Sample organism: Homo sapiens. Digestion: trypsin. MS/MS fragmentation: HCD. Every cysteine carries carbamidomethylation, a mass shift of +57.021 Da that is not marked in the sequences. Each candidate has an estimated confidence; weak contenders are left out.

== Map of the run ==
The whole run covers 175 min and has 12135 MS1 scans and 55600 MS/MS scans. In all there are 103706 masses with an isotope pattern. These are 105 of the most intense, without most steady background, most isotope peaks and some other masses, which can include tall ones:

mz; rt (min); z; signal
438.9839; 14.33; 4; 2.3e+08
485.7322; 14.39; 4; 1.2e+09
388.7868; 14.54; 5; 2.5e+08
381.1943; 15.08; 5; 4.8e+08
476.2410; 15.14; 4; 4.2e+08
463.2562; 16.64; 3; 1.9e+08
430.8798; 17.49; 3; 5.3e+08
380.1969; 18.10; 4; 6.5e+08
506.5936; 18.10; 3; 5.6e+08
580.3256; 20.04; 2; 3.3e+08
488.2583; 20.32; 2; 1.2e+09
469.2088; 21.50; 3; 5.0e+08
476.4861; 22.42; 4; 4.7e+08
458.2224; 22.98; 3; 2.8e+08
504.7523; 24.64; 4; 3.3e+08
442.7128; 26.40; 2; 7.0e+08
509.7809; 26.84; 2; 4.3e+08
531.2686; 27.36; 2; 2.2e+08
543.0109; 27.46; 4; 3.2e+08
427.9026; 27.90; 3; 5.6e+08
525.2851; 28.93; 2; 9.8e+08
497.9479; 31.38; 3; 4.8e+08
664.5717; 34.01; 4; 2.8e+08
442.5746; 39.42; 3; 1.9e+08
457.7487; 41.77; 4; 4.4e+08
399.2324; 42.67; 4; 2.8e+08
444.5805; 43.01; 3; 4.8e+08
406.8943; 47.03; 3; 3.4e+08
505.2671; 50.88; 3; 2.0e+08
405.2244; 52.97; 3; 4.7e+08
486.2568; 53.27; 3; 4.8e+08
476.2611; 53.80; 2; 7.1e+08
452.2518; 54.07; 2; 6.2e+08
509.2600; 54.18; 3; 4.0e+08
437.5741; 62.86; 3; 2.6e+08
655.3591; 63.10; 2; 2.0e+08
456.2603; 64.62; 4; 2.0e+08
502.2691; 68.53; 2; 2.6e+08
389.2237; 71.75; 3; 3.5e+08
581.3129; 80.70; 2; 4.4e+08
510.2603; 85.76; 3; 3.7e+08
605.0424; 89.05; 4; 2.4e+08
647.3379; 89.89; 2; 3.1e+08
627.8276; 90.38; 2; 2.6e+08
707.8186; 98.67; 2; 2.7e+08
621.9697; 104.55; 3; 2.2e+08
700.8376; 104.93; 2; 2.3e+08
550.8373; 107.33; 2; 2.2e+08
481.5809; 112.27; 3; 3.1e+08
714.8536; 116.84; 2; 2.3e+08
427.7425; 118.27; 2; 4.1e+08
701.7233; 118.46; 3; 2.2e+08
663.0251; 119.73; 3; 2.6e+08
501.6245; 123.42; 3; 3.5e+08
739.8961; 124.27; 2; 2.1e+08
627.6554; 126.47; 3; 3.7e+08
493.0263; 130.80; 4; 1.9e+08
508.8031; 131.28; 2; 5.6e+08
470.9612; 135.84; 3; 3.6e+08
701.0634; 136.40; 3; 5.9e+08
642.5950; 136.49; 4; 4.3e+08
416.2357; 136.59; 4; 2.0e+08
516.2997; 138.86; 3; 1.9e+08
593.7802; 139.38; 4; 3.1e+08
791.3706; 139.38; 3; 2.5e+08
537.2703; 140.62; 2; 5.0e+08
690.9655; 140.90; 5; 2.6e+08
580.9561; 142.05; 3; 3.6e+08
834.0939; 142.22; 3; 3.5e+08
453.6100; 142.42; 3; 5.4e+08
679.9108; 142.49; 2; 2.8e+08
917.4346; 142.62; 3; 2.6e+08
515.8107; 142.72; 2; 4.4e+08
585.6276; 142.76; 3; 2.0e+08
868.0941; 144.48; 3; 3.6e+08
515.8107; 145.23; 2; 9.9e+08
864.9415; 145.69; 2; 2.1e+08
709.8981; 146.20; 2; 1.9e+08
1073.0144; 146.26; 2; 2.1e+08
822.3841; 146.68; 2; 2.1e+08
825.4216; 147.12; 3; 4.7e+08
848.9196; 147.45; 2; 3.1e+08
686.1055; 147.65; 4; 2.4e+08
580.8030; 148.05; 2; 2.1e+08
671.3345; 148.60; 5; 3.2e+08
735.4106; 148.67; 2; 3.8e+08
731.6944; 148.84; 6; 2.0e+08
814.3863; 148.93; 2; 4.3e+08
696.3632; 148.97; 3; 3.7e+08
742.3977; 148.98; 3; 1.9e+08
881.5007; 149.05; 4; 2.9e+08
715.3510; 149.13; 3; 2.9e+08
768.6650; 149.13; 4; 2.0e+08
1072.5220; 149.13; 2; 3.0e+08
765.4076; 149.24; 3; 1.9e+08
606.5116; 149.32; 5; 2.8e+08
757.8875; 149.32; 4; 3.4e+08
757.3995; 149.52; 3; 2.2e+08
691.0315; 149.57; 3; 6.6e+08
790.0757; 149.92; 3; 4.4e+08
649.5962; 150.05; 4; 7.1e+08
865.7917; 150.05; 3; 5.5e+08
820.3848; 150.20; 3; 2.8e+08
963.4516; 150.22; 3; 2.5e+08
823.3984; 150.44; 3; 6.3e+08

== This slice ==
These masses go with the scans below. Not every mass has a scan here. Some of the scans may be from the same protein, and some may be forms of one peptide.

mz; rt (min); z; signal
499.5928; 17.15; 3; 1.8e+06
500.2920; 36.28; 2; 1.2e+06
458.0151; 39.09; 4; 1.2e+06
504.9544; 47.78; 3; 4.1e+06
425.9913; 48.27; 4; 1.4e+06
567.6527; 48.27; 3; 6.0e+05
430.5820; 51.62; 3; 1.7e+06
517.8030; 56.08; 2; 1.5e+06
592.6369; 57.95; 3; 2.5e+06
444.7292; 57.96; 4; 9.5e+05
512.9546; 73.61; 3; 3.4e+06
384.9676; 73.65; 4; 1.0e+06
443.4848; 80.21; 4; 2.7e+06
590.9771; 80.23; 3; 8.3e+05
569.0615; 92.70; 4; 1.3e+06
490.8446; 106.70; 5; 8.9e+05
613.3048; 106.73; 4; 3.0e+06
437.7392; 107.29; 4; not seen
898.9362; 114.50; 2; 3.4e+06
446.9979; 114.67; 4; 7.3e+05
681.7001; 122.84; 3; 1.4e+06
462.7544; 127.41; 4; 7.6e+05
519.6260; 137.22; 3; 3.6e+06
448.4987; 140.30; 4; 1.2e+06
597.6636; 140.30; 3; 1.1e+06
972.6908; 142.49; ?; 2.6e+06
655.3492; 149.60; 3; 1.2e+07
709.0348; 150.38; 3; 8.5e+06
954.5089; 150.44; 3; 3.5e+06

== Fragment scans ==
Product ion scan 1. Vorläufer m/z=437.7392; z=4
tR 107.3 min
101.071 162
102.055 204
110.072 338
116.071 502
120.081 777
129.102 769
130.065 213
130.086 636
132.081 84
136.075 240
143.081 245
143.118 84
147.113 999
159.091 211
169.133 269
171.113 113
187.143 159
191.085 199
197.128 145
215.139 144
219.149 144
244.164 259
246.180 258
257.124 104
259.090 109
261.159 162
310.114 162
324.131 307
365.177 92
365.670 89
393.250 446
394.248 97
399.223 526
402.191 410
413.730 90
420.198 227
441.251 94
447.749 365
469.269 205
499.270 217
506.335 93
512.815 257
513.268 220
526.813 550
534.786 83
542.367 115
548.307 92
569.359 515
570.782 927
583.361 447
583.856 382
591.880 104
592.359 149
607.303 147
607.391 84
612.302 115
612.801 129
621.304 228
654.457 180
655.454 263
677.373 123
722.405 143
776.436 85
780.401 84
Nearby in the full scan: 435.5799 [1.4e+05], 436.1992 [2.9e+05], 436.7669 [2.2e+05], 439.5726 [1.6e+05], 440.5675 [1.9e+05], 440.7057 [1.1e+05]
Putative IDs:
1) QRNRLEPMDTIFVK isolated at M+1	99%
Fragment ions: 147.11 y1; 246.18 y2; 393.25 y3; 197.13 y3 2+; 506.34 y4; 722.41 y6; 399.22 b6 2+; 447.75 b7 2+; 513.27 b8 2+; 570.78 b9 2+; 621.30 b10 2+; 129.10 y1-H2O; 130.09 y1-NH3; 780.40 b6-NH3; 612.30 b10-H2O 2+; 612.80 b10-NH3 2+; 101.07 a1; 102.06 imm E; 120.08 imm F

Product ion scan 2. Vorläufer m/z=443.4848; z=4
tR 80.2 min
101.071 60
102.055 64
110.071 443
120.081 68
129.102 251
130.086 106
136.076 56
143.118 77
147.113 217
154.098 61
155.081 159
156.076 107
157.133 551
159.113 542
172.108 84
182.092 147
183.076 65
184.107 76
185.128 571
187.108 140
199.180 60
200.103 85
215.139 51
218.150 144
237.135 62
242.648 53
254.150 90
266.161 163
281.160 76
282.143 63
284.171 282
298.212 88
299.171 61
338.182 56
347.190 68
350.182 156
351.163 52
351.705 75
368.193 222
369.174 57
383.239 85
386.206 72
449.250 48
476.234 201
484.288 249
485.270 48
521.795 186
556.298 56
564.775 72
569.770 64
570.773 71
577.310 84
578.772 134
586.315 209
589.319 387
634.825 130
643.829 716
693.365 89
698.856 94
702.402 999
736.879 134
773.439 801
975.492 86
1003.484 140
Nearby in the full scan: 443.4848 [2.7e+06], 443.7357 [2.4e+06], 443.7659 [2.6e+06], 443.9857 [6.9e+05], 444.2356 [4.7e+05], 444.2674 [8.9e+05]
Putative IDs:
1) QAVSVDEMRGTITVHK	99%
Fragment ions: 147.11 y1; 284.17 y2; 383.24 y3; 484.29 y4; 242.65 y4 2+; 521.80 y9 2+; 586.32 y10 2+; 643.83 y11 2+; 693.37 y12 2+; 736.88 y13 2+; 200.10 b2; 299.17 b3; 386.21 b4; 485.27 b5; 129.10 y1-H2O; 130.09 y1-NH3; 266.16 y2-H2O; 577.31 y10-H2O 2+; 634.83 y11-H2O 2+; 182.09 b2-H2O; 183.08 b2-NH3; 281.16 b3-H2O; 282.14 b3-NH3; 368.19 b4-H2O; 369.17 b4-NH3; 578.77 b11-H2O 2+; 101.07 a1; 172.11 a2; 338.18 internal TVH; 102.06 imm E; 110.07 imm H
Probable second peptide in the scan: IALLEEAK, charge 2, m/z 443.77; its peaks: 185.13 b2; 218.15 y2; 298.21 b3; 347.19 y3; 476.23 y4; 589.32 y5; 702.40 y6; 773.44 y7

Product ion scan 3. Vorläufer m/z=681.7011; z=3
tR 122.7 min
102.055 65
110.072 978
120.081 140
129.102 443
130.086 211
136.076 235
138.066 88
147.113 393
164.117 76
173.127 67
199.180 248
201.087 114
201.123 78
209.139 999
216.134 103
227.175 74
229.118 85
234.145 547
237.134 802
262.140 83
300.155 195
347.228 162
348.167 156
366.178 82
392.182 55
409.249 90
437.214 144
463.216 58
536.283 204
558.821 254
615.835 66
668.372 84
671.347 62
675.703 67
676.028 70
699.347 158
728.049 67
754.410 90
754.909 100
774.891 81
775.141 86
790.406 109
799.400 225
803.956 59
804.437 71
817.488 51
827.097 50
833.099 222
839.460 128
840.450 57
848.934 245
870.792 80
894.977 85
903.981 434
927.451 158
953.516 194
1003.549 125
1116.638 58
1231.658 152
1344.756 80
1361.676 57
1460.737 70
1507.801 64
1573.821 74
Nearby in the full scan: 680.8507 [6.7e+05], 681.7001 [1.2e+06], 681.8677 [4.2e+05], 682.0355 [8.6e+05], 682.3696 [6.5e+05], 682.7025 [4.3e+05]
Putative IDs:
1) HVEAVYIDIADRSQVLSK	99%
Fragment ions: 147.11 y1; 234.15 y2; 347.23 y3; 817.49 y7; 409.25 y7 2+; 1003.55 y9; 1116.64 y10; 558.82 y10 2+; 1231.66 y11; 1344.76 y12; 1507.80 y13; 754.41 y13 2+; 839.46 y15 2+; 903.98 y16 2+; 953.52 y17 2+; 237.13 b2; 366.18 b3; 437.21 b4; 536.28 b5; 699.35 b6; 927.45 b8; 799.40 b14 2+; 848.93 b15 2+; 129.10 y1-H2O; 130.09 y1-NH3; 216.13 y2-H2O; 894.98 y16-H2O 2+; 348.17 b3-H2O; 790.41 b14-H2O 2+; 209.14 a2; 671.35 a6; 675.70 p-H2O 3+; 676.03 p-NH3 3+; 173.13 internal LS-CO; 201.09 internal EA; 201.12 internal LS; 229.12 internal VE; 300.16 internal VEA; 392.18 internal YID; 463.22 internal EAVY; 102.06 imm E; 110.07 imm H; 136.08 imm Y; 754.91 y13 2+ M+1

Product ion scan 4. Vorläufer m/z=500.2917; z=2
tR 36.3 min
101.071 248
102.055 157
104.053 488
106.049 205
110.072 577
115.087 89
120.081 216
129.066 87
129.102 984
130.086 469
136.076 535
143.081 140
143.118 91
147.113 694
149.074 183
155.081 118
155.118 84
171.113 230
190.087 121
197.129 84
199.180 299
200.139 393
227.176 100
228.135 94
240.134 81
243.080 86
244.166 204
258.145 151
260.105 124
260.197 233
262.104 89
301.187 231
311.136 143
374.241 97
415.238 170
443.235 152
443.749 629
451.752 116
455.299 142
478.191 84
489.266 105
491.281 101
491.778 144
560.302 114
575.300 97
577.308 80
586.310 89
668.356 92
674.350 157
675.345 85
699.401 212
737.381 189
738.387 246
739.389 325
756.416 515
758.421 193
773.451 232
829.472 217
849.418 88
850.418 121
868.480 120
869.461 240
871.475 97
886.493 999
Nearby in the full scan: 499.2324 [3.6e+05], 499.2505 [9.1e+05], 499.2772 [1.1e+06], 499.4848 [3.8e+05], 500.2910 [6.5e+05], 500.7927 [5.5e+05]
Putative IDs:
1) IGAGRLMGPK	99%
Fragment ions: 147.11 y1; 244.17 y2; 301.19 y3; 829.47 y8; 415.24 y8 2+; 886.49 y9; 443.75 y9 2+; 171.11 b2; 699.40 b7; 756.42 b8; 129.10 y1-H2O; 130.09 y1-NH3; 869.46 y9-NH3; 739.39 b8-NH3; 143.12 a2; 491.28 p-H2O 2+; 491.78 p-NH3 2+; 101.07 internal GA-CO; 129.07 internal GA; 155.08 internal GP; 104.05 imm M

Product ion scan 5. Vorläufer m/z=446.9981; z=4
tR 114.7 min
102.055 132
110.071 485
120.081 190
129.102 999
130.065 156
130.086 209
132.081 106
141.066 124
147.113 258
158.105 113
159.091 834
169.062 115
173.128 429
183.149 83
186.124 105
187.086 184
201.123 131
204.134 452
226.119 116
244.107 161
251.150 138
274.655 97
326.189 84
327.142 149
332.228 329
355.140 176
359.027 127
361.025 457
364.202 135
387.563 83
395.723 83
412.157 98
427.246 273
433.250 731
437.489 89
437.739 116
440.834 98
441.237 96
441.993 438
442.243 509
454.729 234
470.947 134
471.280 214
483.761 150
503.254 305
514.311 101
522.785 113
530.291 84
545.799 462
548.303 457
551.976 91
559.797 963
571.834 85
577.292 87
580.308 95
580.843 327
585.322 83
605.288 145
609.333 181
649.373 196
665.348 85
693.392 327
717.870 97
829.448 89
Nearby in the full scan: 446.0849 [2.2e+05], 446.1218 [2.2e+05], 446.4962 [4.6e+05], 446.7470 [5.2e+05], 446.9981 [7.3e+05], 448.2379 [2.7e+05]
Putative IDs:
1) EGWLHFRPLVTDKGK isolated at M+2	99%
Fragment ions: 147.11 y1; 204.13 y2; 332.23 y3; 548.30 y5; 274.66 y5 2+; 580.84 y10 2+; 387.56 y10 3+; 649.37 y11 2+; 433.25 y11 3+; 470.95 y12 3+; 551.98 y14 3+; 129.10 y1-H2O; 130.09 y1-NH3; 186.12 y2-H2O; 158.11 y3-NH3 2+; 530.29 y5-H2O; 571.83 y10-H2O 2+; 169.06 b2-H2O; 355.14 b3-H2O; 605.29 b5-H2O; 454.73 b7-H2O 2+; 503.25 b8-H2O 2+; 559.80 b9-H2O 2+; 609.33 b10-H2O 2+; 102.06 a1; 441.99 p-H2O 4+; 442.24 p-NH3 4+; 173.13 internal VT-CO; 201.12 internal VT; 244.11 internal GW; 251.15 internal LH; 441.24 internal HFR; 514.31 internal FRPL; 110.07 imm H; 120.08 imm F; 159.09 imm W; 471.28 y12 3+ M+1

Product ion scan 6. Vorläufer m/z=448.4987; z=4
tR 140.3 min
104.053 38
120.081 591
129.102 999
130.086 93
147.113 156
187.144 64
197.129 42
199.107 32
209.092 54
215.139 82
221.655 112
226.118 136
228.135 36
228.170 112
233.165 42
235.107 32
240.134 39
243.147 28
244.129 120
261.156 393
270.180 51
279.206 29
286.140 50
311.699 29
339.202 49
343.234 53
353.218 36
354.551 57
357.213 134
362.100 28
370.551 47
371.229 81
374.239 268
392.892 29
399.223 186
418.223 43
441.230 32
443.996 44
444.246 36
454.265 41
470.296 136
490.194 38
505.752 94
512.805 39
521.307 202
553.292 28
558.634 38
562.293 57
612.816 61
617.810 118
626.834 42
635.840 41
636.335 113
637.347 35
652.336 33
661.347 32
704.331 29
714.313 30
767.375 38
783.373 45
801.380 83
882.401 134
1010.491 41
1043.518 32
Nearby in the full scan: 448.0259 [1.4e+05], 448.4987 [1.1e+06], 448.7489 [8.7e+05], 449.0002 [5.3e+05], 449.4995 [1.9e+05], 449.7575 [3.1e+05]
Putative IDs:
1) VKELPTLKDMDFLNK	99%
Fragment ions: 147.11 y1; 261.16 y2; 374.24 y3; 521.31 y4; 636.34 y5; 767.38 y6; 882.40 y7; 1010.49 y8; 505.75 y8 2+; 562.29 y9 2+; 612.82 y10 2+; 661.35 y11 2+; 441.23 y11 3+; 228.17 b2; 357.21 b3; 470.30 b4; 512.81 b9 2+; 635.84 b11 2+; 129.10 y1-H2O; 130.09 y1-NH3; 243.15 y2-H2O; 244.13 y2-NH3; 553.29 y9-H2O 2+; 652.34 y11-H2O 2+; 339.20 b3-H2O; 626.83 b11-H2O 2+; 444.00 p-H2O 4+; 444.25 p-NH3 4+; 187.14 internal TL-CO; 197.13 internal TL-H2O; 199.11 internal PT; 215.14 internal TL; 228.14 internal LN; 343.23 internal TLK; 353.22 internal KEL-H2O; 362.10 internal DMD; 371.23 internal KEL; 490.19 internal KDMD; 104.05 imm M; 120.08 imm F

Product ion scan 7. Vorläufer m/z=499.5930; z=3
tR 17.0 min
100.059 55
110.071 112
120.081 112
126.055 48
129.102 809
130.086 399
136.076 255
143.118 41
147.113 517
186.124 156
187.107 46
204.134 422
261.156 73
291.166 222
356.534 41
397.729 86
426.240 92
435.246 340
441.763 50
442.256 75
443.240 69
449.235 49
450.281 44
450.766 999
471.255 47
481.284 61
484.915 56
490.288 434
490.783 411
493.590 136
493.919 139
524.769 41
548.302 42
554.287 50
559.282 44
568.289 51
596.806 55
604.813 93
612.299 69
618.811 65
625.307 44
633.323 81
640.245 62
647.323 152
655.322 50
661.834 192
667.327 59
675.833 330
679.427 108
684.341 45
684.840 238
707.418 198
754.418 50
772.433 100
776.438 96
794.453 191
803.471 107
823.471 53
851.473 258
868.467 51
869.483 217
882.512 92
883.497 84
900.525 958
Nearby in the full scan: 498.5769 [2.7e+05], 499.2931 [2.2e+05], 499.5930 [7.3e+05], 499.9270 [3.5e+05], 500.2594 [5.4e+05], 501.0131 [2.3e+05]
Putative IDs:
1) AVRRPSSMYSTGGK	99%
Fragment ions: 147.11 y1; 204.13 y2; 261.16 y3; 449.24 y5; 612.30 y6; 443.24 b8 2+; 524.77 b9 2+; 568.29 b10 2+; 618.81 b11 2+; 647.32 b12 2+; 675.83 b13 2+; 129.10 y1-H2O; 130.09 y1-NH3; 186.12 y2-H2O; 187.11 y2-NH3; 655.32 y12-NH3 2+; 559.28 b10-H2O 2+; 143.12 a2; 493.59 p-H2O 3+; 493.92 p-NH3 3+; 136.08 imm Y

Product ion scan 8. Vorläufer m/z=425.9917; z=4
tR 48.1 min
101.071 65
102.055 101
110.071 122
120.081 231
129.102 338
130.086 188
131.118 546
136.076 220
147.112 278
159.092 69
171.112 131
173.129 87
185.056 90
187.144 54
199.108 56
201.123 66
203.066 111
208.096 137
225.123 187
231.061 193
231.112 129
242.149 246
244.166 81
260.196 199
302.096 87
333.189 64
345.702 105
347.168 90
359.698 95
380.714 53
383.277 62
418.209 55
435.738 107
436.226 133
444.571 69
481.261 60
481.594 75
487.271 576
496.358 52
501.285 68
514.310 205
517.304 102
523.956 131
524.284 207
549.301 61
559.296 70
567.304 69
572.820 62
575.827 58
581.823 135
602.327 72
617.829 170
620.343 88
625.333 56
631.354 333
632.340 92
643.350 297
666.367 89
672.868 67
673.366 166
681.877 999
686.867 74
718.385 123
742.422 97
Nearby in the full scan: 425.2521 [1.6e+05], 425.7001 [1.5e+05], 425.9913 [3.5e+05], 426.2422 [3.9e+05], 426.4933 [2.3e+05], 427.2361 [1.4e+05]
Putative IDs:
1) LQPTVRTYVENRPK	99%
Fragment ions: 147.11 y1; 244.17 y2; 514.31 y4; 643.35 y5; 742.42 y6; 581.82 y9 2+; 631.35 y10 2+; 681.88 y11 2+; 487.27 y12 3+; 242.15 b2; 129.10 y1-H2O; 130.09 y1-NH3; 625.33 y5-H2O; 572.82 y9-H2O 2+; 672.87 y11-H2O 2+; 673.37 y11-NH3 2+; 225.12 b2-NH3; 171.11 internal PT-CO; 173.13 internal TV-CO; 199.11 internal PT; 201.12 internal TV; 718.39 internal PTVRTY; 101.07 imm Q; 102.06 imm E; 136.08 imm Y

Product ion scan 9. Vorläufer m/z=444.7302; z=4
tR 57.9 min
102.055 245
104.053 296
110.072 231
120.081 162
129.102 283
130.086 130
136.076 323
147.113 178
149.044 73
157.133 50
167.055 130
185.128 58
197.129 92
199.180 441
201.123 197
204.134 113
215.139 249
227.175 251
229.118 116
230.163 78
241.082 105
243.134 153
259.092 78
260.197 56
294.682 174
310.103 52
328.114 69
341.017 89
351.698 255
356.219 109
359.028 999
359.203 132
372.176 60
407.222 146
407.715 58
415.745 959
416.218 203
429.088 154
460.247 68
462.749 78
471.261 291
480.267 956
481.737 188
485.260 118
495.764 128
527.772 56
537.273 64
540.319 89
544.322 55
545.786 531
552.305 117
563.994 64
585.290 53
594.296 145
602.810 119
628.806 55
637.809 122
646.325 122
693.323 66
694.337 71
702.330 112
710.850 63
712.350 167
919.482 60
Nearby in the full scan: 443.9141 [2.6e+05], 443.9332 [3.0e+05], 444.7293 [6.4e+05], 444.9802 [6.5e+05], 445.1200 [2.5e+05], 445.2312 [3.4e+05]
Putative IDs:
1) LLEESNMELEERRK	99%
Fragment ions: 147.11 y1; 230.16 y3 2+; 294.68 y4 2+; 359.20 y5 2+; 415.75 y6 2+; 480.27 y7 2+; 545.79 y8 2+; 602.81 y9 2+; 646.33 y10 2+; 710.85 y11 2+; 227.18 b2; 356.22 b3; 485.26 b4; 129.10 y1-H2O; 130.09 y1-NH3; 471.26 y7-H2O 2+; 537.27 y8-NH3 2+; 594.30 y9-NH3 2+; 637.81 y10-NH3 2+; 702.33 y11-NH3 2+; 199.18 a2; 215.14 internal LE-CO; 241.08 internal EE-H2O; 243.13 internal LE; 259.09 internal EE; 372.18 internal LEE; 102.06 imm E; 104.05 imm M

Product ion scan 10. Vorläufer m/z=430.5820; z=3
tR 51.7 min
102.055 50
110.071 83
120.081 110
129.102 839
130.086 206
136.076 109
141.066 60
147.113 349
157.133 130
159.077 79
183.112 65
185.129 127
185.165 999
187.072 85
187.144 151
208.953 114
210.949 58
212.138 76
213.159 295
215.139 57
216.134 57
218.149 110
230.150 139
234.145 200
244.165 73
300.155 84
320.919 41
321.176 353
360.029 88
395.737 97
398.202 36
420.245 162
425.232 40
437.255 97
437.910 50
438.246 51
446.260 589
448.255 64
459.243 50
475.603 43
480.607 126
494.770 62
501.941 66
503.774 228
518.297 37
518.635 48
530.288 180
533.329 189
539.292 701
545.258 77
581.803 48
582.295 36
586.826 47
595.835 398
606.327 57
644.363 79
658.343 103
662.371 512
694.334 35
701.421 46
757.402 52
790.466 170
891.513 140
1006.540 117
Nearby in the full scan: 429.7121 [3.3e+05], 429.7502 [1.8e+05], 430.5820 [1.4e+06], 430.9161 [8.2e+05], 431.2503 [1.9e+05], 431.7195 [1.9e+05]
Putative IDs:
1) VLADTKELVSSK	99%
Fragment ions: 147.11 y1; 234.15 y2; 321.18 y3; 420.25 y4; 533.33 y5; 662.37 y6; 790.47 y7; 395.74 y7 2+; 891.51 y8; 446.26 y8 2+; 1006.54 y9; 503.77 y9 2+; 539.29 y10 2+; 595.84 y11 2+; 213.16 b2; 757.40 b7; 129.10 y1-H2O; 130.09 y1-NH3; 216.13 y2-H2O; 644.36 y6-H2O; 437.26 y8-H2O 2+; 494.77 y9-H2O 2+; 530.29 y10-H2O 2+; 586.83 y11-H2O 2+; 185.17 a2; 157.13 internal LA-CO; 159.08 internal AD-CO; 185.13 internal LA; 187.07 internal AD; 212.14 internal TK-H2O; 230.15 internal TK; 300.16 internal LAD; 102.06 imm E

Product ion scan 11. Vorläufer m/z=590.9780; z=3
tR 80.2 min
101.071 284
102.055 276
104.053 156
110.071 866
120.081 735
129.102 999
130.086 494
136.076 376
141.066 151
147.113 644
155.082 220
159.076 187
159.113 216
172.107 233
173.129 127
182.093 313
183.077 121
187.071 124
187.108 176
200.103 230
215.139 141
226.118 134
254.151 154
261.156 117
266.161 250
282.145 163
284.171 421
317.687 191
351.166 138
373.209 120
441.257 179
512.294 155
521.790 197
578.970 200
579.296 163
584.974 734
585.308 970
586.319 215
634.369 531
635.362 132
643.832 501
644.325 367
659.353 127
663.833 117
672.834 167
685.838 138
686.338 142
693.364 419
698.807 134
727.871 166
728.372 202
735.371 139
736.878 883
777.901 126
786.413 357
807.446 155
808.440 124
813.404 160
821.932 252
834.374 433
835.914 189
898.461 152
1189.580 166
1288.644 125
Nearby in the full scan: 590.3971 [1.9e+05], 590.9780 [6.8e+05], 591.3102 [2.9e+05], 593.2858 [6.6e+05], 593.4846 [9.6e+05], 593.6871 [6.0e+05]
The same neutral mass as scan 2, in a different charge state and at about the same time. Recurring here: that scan's b2, y1, y2, y9 2+, y10 2+, y11 2+, y12 2+ and y13 2+.
Putative IDs:
1) QAVSVDEMRGTITVHK	99%
Fragment ions: 147.11 y1; 284.17 y2; 521.79 y9 2+; 586.32 y10 2+; 643.83 y11 2+; 693.36 y12 2+; 736.88 y13 2+; 786.41 y14 2+; 821.93 y15 2+; 200.10 b2; 644.33 b12 2+; 129.10 y1-H2O; 130.09 y1-NH3; 266.16 y2-H2O; 727.87 y13-H2O 2+; 728.37 y13-NH3 2+; 777.90 y14-NH3 2+; 182.09 b2-H2O; 183.08 b2-NH3; 282.15 b3-NH3; 685.84 b13-H2O 2+; 686.34 b13-NH3 2+; 735.37 b14-H2O 2+; 101.07 a1; 172.11 a2; 584.97 p-H2O 3+; 585.31 p-NH3 3+; 141.07 internal GT-H2O; 159.08 internal GT; 159.11 internal VS-CO; 187.11 internal VS; 215.14 internal TI; 373.21 internal GTIT; 102.06 imm E; 104.05 imm M; 110.07 imm H

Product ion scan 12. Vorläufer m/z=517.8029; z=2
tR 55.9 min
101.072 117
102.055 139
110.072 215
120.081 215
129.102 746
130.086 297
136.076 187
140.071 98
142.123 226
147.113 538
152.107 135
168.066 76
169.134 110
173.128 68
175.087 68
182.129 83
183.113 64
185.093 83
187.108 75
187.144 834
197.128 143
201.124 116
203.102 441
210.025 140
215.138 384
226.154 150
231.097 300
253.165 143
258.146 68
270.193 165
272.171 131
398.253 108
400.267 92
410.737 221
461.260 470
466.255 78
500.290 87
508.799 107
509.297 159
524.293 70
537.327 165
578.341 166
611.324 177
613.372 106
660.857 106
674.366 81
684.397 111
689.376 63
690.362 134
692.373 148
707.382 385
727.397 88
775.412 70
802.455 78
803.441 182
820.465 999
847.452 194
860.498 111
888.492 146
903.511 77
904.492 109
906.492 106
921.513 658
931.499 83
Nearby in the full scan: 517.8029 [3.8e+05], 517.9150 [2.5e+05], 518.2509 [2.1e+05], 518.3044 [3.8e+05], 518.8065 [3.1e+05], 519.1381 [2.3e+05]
Putative IDs:
1) LTLERFQK	99%
Fragment ions: 147.11 y1; 578.34 y4; 707.38 y5; 820.47 y6; 410.74 y6 2+; 921.51 y7; 461.26 y7 2+; 215.14 b2; 613.37 b5; 888.49 b7; 129.10 y1-H2O; 130.09 y1-NH3; 258.15 y2-NH3; 689.38 y5-H2O; 690.36 y5-NH3; 802.46 y6-H2O; 803.44 y6-NH3; 903.51 y7-H2O; 904.49 y7-NH3; 197.13 b2-H2O; 187.14 a2; 860.50 a7; 508.80 p-H2O 2+; 101.07 imm Q; 102.06 imm E; 120.08 imm F

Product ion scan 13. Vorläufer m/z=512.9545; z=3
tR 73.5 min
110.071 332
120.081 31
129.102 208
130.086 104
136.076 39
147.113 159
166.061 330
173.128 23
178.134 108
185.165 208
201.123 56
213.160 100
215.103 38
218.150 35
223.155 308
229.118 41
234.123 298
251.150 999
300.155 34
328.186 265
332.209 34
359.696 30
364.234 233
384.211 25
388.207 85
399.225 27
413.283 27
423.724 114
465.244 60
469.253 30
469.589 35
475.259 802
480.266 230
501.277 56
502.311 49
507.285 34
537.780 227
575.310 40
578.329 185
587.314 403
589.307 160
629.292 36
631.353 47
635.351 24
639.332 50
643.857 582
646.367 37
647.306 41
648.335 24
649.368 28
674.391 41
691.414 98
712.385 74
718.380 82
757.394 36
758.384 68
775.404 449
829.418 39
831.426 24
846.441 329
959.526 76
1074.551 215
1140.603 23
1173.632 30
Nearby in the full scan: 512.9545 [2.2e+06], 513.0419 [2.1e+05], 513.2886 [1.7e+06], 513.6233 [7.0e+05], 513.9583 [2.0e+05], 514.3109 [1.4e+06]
Putative IDs:
1) LHLVDLAGSERQAK	99%
Fragment ions: 147.11 y1; 218.15 y2; 502.31 y4; 631.35 y5; 718.38 y6; 359.70 y6 2+; 775.40 y7; 388.21 y7 2+; 846.44 y8; 423.72 y8 2+; 959.53 y9; 480.27 y9 2+; 1074.55 y10; 537.78 y10 2+; 587.31 y11 2+; 643.86 y12 2+; 712.39 y13 2+; 475.26 y13 3+; 251.15 b2; 364.23 b3; 578.33 b5; 691.41 b6; 129.10 y1-H2O; 130.09 y1-NH3; 201.12 y2-NH3; 757.39 y7-H2O; 758.38 y7-NH3; 829.42 y8-NH3; 223.16 a2; 185.17 internal LV-CO; 213.16 internal LV; 215.10 internal VD; 229.12 internal DL; 300.16 internal DLA; 328.19 internal LVD; 399.23 internal VDLA; 465.24 internal HLVD; 110.07 imm H

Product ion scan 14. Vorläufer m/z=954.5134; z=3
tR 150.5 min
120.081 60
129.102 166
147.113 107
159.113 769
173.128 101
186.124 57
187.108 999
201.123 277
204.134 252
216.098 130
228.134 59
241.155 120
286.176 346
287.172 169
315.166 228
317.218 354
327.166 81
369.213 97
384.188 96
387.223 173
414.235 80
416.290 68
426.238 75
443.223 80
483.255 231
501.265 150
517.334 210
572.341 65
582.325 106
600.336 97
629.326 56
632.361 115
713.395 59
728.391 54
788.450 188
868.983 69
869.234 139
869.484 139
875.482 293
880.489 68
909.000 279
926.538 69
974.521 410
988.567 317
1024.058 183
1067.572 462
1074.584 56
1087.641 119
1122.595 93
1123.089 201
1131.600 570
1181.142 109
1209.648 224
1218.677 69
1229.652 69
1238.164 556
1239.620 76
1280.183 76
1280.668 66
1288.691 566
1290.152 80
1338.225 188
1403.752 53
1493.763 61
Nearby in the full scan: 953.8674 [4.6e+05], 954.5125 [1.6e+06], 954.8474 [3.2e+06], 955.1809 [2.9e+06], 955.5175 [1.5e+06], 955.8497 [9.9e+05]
Putative IDs:
1) SVVTGGVQSVMGSRLGQMVLSGVDTVLGK	99%
Fragment ions: 147.11 y1; 204.13 y2; 317.22 y3; 159.11 y3 2+; 416.29 y4; 517.33 y5; 632.36 y6; 788.45 y8; 875.48 y9; 988.57 y10; 1087.64 y11; 1218.68 y12; 1403.75 y14; 880.49 y17 2+; 909.00 y18 2+; 974.52 y19 2+; 1024.06 y20 2+; 1067.57 y21 2+; 1131.60 y22 2+; 1181.14 y23 2+; 1209.65 y24 2+; 1238.16 y25 2+; 1338.23 y27 2+; 187.11 b2; 286.18 b3; 387.22 b4; 501.27 b6; 600.34 b7; 728.39 b8; 129.10 y1-H2O; 186.12 y2-H2O; 1122.60 y22-H2O 2+; 1123.09 y22-NH3 2+; 1229.65 y25-NH3 2+; 369.21 b4-H2O; 426.24 b5-H2O; 483.26 b6-H2O; 582.33 b7-H2O; 572.34 a7; 173.13 internal VT-CO; 201.12 internal VT; 216.10 internal QS; 228.13 internal VQ; 315.17 internal VQS; 414.24 internal VQSV

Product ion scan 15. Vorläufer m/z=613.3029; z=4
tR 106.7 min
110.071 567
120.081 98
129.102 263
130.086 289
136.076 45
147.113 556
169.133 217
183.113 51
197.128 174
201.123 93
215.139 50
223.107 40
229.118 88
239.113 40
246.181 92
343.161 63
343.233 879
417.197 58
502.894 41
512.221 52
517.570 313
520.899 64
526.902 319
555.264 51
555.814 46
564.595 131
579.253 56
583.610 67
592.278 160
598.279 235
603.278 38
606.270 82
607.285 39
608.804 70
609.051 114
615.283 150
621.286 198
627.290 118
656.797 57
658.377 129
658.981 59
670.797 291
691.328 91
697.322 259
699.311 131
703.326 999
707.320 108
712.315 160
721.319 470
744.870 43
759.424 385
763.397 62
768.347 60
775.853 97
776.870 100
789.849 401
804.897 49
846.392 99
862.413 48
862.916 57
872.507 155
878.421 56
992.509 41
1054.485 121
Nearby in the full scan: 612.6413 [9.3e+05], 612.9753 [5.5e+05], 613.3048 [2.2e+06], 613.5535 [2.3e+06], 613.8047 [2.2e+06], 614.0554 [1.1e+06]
Putative IDs:
1) SYRGDREAFEETHLTSLDPVK	99%
Fragment ions: 147.11 y1; 246.18 y2; 343.23 y3; 658.38 y6; 759.42 y7; 872.51 y8; 555.81 y10 2+; 579.25 b5; 606.27 b10 2+; 670.80 b11 2+; 721.32 b12 2+; 789.85 b13 2+; 526.90 b13 3+; 846.39 b14 2+; 564.60 b14 3+; 598.28 b15 3+; 627.29 b16 3+; 1054.49 b18 2+; 703.33 b18 3+; 129.10 y1-H2O; 130.09 y1-NH3; 712.32 b12-H2O 2+; 223.11 a2; 608.80 p-H2O 4+; 609.05 p-NH3 4+; 169.13 internal PV-CO; 183.11 internal SL-H2O; 197.13 internal PV; 201.12 internal SL; 215.14 internal LT; 239.11 internal TH; 417.20 internal TSLD; 110.07 imm H; 120.08 imm F; 136.08 imm Y
Probable second peptide in the scan: LDNLM(ox)LELDGTENKSK, charge 3, m/z 612.64; its peaks: 229.12 b2; 343.16 b3; 603.28 b5; 763.40 y7; 878.42 y8

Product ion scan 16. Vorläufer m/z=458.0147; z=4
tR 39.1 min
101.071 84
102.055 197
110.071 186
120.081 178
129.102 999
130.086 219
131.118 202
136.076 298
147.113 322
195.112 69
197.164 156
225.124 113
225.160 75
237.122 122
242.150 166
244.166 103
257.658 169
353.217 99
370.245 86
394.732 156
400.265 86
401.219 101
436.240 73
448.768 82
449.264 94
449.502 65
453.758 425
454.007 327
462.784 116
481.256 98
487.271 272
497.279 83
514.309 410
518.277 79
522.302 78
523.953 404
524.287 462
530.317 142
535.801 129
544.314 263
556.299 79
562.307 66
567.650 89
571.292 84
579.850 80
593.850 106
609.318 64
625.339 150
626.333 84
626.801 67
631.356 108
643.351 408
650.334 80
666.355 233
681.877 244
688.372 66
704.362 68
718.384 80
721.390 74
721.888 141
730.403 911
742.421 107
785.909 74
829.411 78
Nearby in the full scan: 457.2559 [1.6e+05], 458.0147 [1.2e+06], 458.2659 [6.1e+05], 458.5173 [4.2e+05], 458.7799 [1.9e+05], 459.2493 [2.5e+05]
Relative to scan 8, this peptide measures about 128.09 Da heavier. The peaks in common include that scan's y1, y2, y4, y5, y6, y10 2+, y11 2+ and y12 3+. Shifted by that mass: that scan's b2 to 370.25 (b3 here).
Putative IDs:
1) KLQPTVRTYVENRPK	99%
Fragment ions: 147.11 y1; 244.17 y2; 400.27 y3; 514.31 y4; 257.66 y4 2+; 643.35 y5; 742.42 y6; 631.36 y10 2+; 681.88 y11 2+; 730.40 y12 2+; 487.27 y12 3+; 567.65 y14 3+; 370.25 b3; 462.78 b8 2+; 544.31 b9 2+; 593.85 b10 2+; 129.10 y1-H2O; 130.09 y1-NH3; 497.28 y4-NH3; 625.34 y5-H2O; 721.89 y12-NH3 2+; 225.16 b2-NH3; 353.22 b3-NH3; 535.80 b9-NH3 2+; 453.76 p-NH3 4+; 242.15 internal LQ; 718.38 internal PTVRTY; 101.07 imm Q; 102.06 imm E; 136.08 imm Y; 454.01 p-NH3 4+ M+1

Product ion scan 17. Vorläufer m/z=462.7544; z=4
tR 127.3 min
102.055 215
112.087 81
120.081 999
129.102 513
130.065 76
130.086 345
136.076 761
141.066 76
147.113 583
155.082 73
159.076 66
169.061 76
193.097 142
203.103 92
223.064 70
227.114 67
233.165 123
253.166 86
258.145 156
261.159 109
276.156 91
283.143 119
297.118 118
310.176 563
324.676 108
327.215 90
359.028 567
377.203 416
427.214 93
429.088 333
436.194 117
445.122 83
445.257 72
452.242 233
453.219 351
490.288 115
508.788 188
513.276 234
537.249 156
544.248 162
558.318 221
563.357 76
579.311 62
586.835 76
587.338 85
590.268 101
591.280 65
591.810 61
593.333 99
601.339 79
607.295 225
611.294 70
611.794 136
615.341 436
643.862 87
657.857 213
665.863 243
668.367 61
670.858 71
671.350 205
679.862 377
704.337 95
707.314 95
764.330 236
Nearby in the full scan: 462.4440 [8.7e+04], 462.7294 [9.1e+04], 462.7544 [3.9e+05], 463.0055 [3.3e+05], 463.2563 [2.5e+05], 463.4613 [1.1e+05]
Putative IDs:
1) LRQDYARLVNELTEK	99%
Fragment ions: 147.11 y1; 276.16 y2; 377.20 y3; 490.29 y4; 586.84 y10 2+; 668.37 y11 2+; 513.28 b4; 452.24 b7 2+; 508.79 b8 2+; 558.32 b9 2+; 615.34 b10 2+; 679.86 b11 2+; 129.10 y1-H2O; 130.09 y1-NH3; 258.15 y2-H2O; 253.17 b2-NH3; 670.86 b11-H2O 2+; 671.35 b11-NH3 2+; 102.06 imm E; 112.09 imm R-NH3; 136.08 imm Y; 587.34 y10 2+ M+1

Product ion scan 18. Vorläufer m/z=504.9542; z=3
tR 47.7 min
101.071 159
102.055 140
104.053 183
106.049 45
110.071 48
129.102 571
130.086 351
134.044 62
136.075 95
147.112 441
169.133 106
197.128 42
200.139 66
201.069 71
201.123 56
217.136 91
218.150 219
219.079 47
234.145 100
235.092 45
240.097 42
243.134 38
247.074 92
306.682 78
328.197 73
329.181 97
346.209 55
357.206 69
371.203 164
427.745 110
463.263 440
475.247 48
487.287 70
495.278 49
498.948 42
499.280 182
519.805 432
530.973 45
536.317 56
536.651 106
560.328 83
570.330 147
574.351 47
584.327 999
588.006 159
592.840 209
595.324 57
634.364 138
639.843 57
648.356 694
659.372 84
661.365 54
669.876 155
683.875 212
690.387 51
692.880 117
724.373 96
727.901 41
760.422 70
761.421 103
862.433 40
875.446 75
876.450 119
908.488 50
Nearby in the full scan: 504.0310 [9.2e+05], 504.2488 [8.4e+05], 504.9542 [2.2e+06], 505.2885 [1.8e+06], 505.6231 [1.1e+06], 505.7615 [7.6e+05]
Putative IDs:
1) RRVAEELALEQAK	99%
Fragment ions: 147.11 y1; 218.15 y2; 346.21 y3; 475.25 y4; 659.37 y6; 306.68 b5 2+; 371.20 b6 2+; 427.75 b7 2+; 463.26 b8 2+; 519.81 b9 2+; 584.33 b10 2+; 648.36 b11 2+; 683.88 b12 2+; 129.10 y1-H2O; 130.09 y1-NH3; 200.14 y2-H2O; 201.12 y2-NH3; 328.20 y3-H2O; 329.18 y3-NH3; 570.33 y5-H2O; 669.88 y12-H2O 2+; 724.37 b6-NH3; 908.49 b8-NH3; 639.84 b11-NH3 2+; 498.95 p-H2O 3+; 499.28 p-NH3 3+; 243.13 internal EL; 101.07 imm Q; 102.06 imm E

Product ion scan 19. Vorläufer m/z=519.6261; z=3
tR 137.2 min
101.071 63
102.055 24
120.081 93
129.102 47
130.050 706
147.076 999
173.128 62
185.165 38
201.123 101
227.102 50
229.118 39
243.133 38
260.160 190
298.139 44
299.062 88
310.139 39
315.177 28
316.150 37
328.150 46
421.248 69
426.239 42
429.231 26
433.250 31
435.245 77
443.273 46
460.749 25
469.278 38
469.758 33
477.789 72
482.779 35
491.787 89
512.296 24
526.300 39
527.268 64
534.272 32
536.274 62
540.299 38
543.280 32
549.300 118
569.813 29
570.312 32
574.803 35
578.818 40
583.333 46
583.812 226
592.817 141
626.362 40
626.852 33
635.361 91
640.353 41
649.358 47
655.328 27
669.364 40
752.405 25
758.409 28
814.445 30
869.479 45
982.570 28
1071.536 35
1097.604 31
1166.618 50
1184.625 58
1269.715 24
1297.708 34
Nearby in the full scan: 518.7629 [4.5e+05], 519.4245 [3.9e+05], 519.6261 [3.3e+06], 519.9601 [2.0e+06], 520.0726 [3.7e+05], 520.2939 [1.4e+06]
Putative IDs:
1) RSAKPETVIDSLLQ	99%
Fragment ions: 147.08 y1; 260.16 y2; 315.18 b3; 443.27 b4; 669.36 b6; 869.48 b8; 435.25 b8 2+; 982.57 b9; 491.79 b9 2+; 1097.60 b10; 549.30 b10 2+; 1184.63 b11; 592.82 b11 2+; 1297.71 b12; 649.36 b12 2+; 130.05 y1-NH3; 243.13 y2-NH3; 752.41 b7-H2O; 482.78 b9-H2O 2+; 540.30 b10-H2O 2+; 1166.62 b11-H2O; 583.81 b11-H2O 2+; 640.35 b12-H2O 2+; 1269.72 a12; 173.13 internal TV-CO; 201.12 internal TV; 227.10 internal PE; 229.12 internal ID; 298.14 internal IDS-H2O; 310.14 internal PET-H2O; 316.15 internal IDS; 328.15 internal PET; 429.23 internal TVID; 655.33 internal PETVID; 101.07 imm Q; 102.06 imm E

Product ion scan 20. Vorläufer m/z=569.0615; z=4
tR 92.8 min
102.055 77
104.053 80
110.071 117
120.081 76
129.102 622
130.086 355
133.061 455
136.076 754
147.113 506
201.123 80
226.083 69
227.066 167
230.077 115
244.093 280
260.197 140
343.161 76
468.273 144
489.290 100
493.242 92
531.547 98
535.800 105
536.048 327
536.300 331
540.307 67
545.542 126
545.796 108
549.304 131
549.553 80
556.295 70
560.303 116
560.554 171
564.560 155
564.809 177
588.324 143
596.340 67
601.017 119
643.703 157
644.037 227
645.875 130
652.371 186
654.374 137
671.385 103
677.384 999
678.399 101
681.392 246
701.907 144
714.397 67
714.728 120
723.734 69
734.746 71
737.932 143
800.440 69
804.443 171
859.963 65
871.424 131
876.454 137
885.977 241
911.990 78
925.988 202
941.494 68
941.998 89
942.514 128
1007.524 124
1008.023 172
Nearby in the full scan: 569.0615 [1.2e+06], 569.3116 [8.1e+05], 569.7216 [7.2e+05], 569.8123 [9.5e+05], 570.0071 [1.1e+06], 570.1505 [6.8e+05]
Putative IDs:
1) DQTQRLEVKERPDVGVYIK	99%
Fragment ions: 147.11 y1; 260.20 y2; 588.32 y10 2+; 652.37 y11 2+; 701.91 y12 2+; 468.27 y12 3+; 601.02 y15 3+; 643.70 y16 3+; 677.38 y17 3+; 540.31 y18 4+; 244.09 b2; 871.42 b7; 876.45 b15 2+; 925.99 b16 2+; 1007.52 b17 2+; 129.10 y1-H2O; 130.09 y1-NH3; 226.08 b2-H2O; 227.07 b2-NH3; 564.56 p-H2O 4+; 564.81 p-NH3 4+; 102.06 imm E; 136.08 imm Y; 644.04 y16 3+ M+1; 1008.02 b17 2+ M+1

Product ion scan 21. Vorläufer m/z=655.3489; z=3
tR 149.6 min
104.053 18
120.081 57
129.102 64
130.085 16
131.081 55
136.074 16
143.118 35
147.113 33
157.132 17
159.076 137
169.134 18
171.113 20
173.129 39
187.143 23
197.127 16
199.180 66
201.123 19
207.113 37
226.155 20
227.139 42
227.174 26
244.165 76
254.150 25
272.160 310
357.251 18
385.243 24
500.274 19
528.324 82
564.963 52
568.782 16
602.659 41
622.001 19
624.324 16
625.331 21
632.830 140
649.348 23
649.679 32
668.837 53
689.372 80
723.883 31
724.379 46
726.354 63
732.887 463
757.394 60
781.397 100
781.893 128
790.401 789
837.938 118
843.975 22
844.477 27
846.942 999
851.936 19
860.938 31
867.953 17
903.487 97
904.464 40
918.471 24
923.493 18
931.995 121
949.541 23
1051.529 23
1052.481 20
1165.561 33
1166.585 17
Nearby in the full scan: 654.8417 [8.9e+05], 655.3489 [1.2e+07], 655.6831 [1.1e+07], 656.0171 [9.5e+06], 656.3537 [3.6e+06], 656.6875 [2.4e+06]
Putative IDs:
1) TVLKQ(deam)EM(ox)NRLFGATNPK	50%
2) TVLKQEM(ox)N(deam)RLFGATNPK	15%
Fragment ions, taking the likeliest candidate: 147.11 y1; 244.17 y2; 632.83 y11 2+; 932.00 y16 2+; 201.12 b2; 689.37 b11 2+; 860.94 b15 2+; 129.10 y1-H2O; 130.09 y1-NH3; 226.16 y2-H2O; 227.14 y2-NH3; 624.32 y11-NH3 2+; 923.49 y16-NH3 2+; 851.94 b15-H2O 2+; 173.13 a2; 649.35 p-H2O 3+; 649.68 p-NH3 3+; 104.05 imm M; 120.08 imm F

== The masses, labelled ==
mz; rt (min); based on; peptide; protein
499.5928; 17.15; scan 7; AVRRPSSMYSTGGK; TRIM3
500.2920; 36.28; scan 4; IGAGRLMGPK; TRIM3
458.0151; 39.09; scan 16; KLQPTVRTYVENRPK; MAPK8
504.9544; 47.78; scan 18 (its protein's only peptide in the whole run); RRVAEELALEQAK; CHCHD3 (rests on one peptide)
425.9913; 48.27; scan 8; LQPTVRTYVENRPK; MAPK8
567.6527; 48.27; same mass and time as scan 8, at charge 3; LQPTVRTYVENRPK; MAPK8
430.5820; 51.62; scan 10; VLADTKELVSSK; PLIN3
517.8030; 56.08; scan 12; LTLERFQK; NUDCD2
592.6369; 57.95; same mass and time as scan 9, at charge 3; LLEESNMELEERRK; KIF3A
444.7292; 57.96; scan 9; LLEESNMELEERRK; KIF3A
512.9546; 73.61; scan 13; LHLVDLAGSERQAK; KIF3A
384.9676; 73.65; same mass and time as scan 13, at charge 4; LHLVDLAGSERQAK; KIF3A
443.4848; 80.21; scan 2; QAVSVDEMRGTITVHK; KIF3A
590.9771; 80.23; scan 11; QAVSVDEMRGTITVHK; KIF3A
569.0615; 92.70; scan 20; DQTQRLEVKERPDVGVYIK; KIF3A
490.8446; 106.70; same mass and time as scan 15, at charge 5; SYRGDREAFEETHLTSLDPVK; PNPO
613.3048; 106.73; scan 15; SYRGDREAFEETHLTSLDPVK; PNPO
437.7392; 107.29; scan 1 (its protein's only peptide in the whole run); QRNRLEPMDTIFVK isolated at M+1; ARHGAP21 (rests on one peptide)
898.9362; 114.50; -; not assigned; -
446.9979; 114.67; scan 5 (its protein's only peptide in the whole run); EGWLHFRPLVTDKGK isolated at M+2; ARHGAP21 (rests on one peptide)
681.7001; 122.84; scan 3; HVEAVYIDIADRSQVLSK; PITPNA
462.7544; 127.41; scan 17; LRQDYARLVNELTEK; KTN1
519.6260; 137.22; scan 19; RSAKPETVIDSLLQ; KIF3A
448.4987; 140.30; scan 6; VKELPTLKDMDFLNK; PIP4K2C
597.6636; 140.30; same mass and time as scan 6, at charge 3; VKELPTLKDMDFLNK; PIP4K2C
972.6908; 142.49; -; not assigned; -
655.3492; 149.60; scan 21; TVLKQ(deam)EM(ox)NRLFGATNPK (only a guess); NAA15, if the peptide is right
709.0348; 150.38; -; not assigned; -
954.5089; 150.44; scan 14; SVVTGGVQSVMGSRLGQMVLSGVDTVLGK; PLIN3

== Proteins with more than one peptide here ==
- Scans 1 and 5: 2 peptides of Rho GTPase-activating protein 21 (ARHGAP21, Q5T5U3). These scans cover residues 92-105 and 935-949 of its 1958 residues.
- Scans 2, 9, 11, 13, 19 and 20: 5 peptides of Kinesin-like protein KIF3A (KIF3A, Q9Y496). These scans cover residues 35-50, 164-182, 246-259, 496-509 and 686-699 of its 699 residues.
- Scans 4 and 7: 2 peptides of Tripartite motif-containing protein 3 (TRIM3, O75382). These scans cover residues 449-462 and 570-579 of its 744 residues.
- Scans 8 and 16: 2 peptides of Mitogen-activated protein kinase 8 (MAPK8, P45983). These scans cover residues 251-265 of its 427 residues.
- Scans 10 and 14: 2 peptides of Perilipin-3 (PLIN3, O60664). These scans cover residues 117-128 and 167-195 of its 434 residues.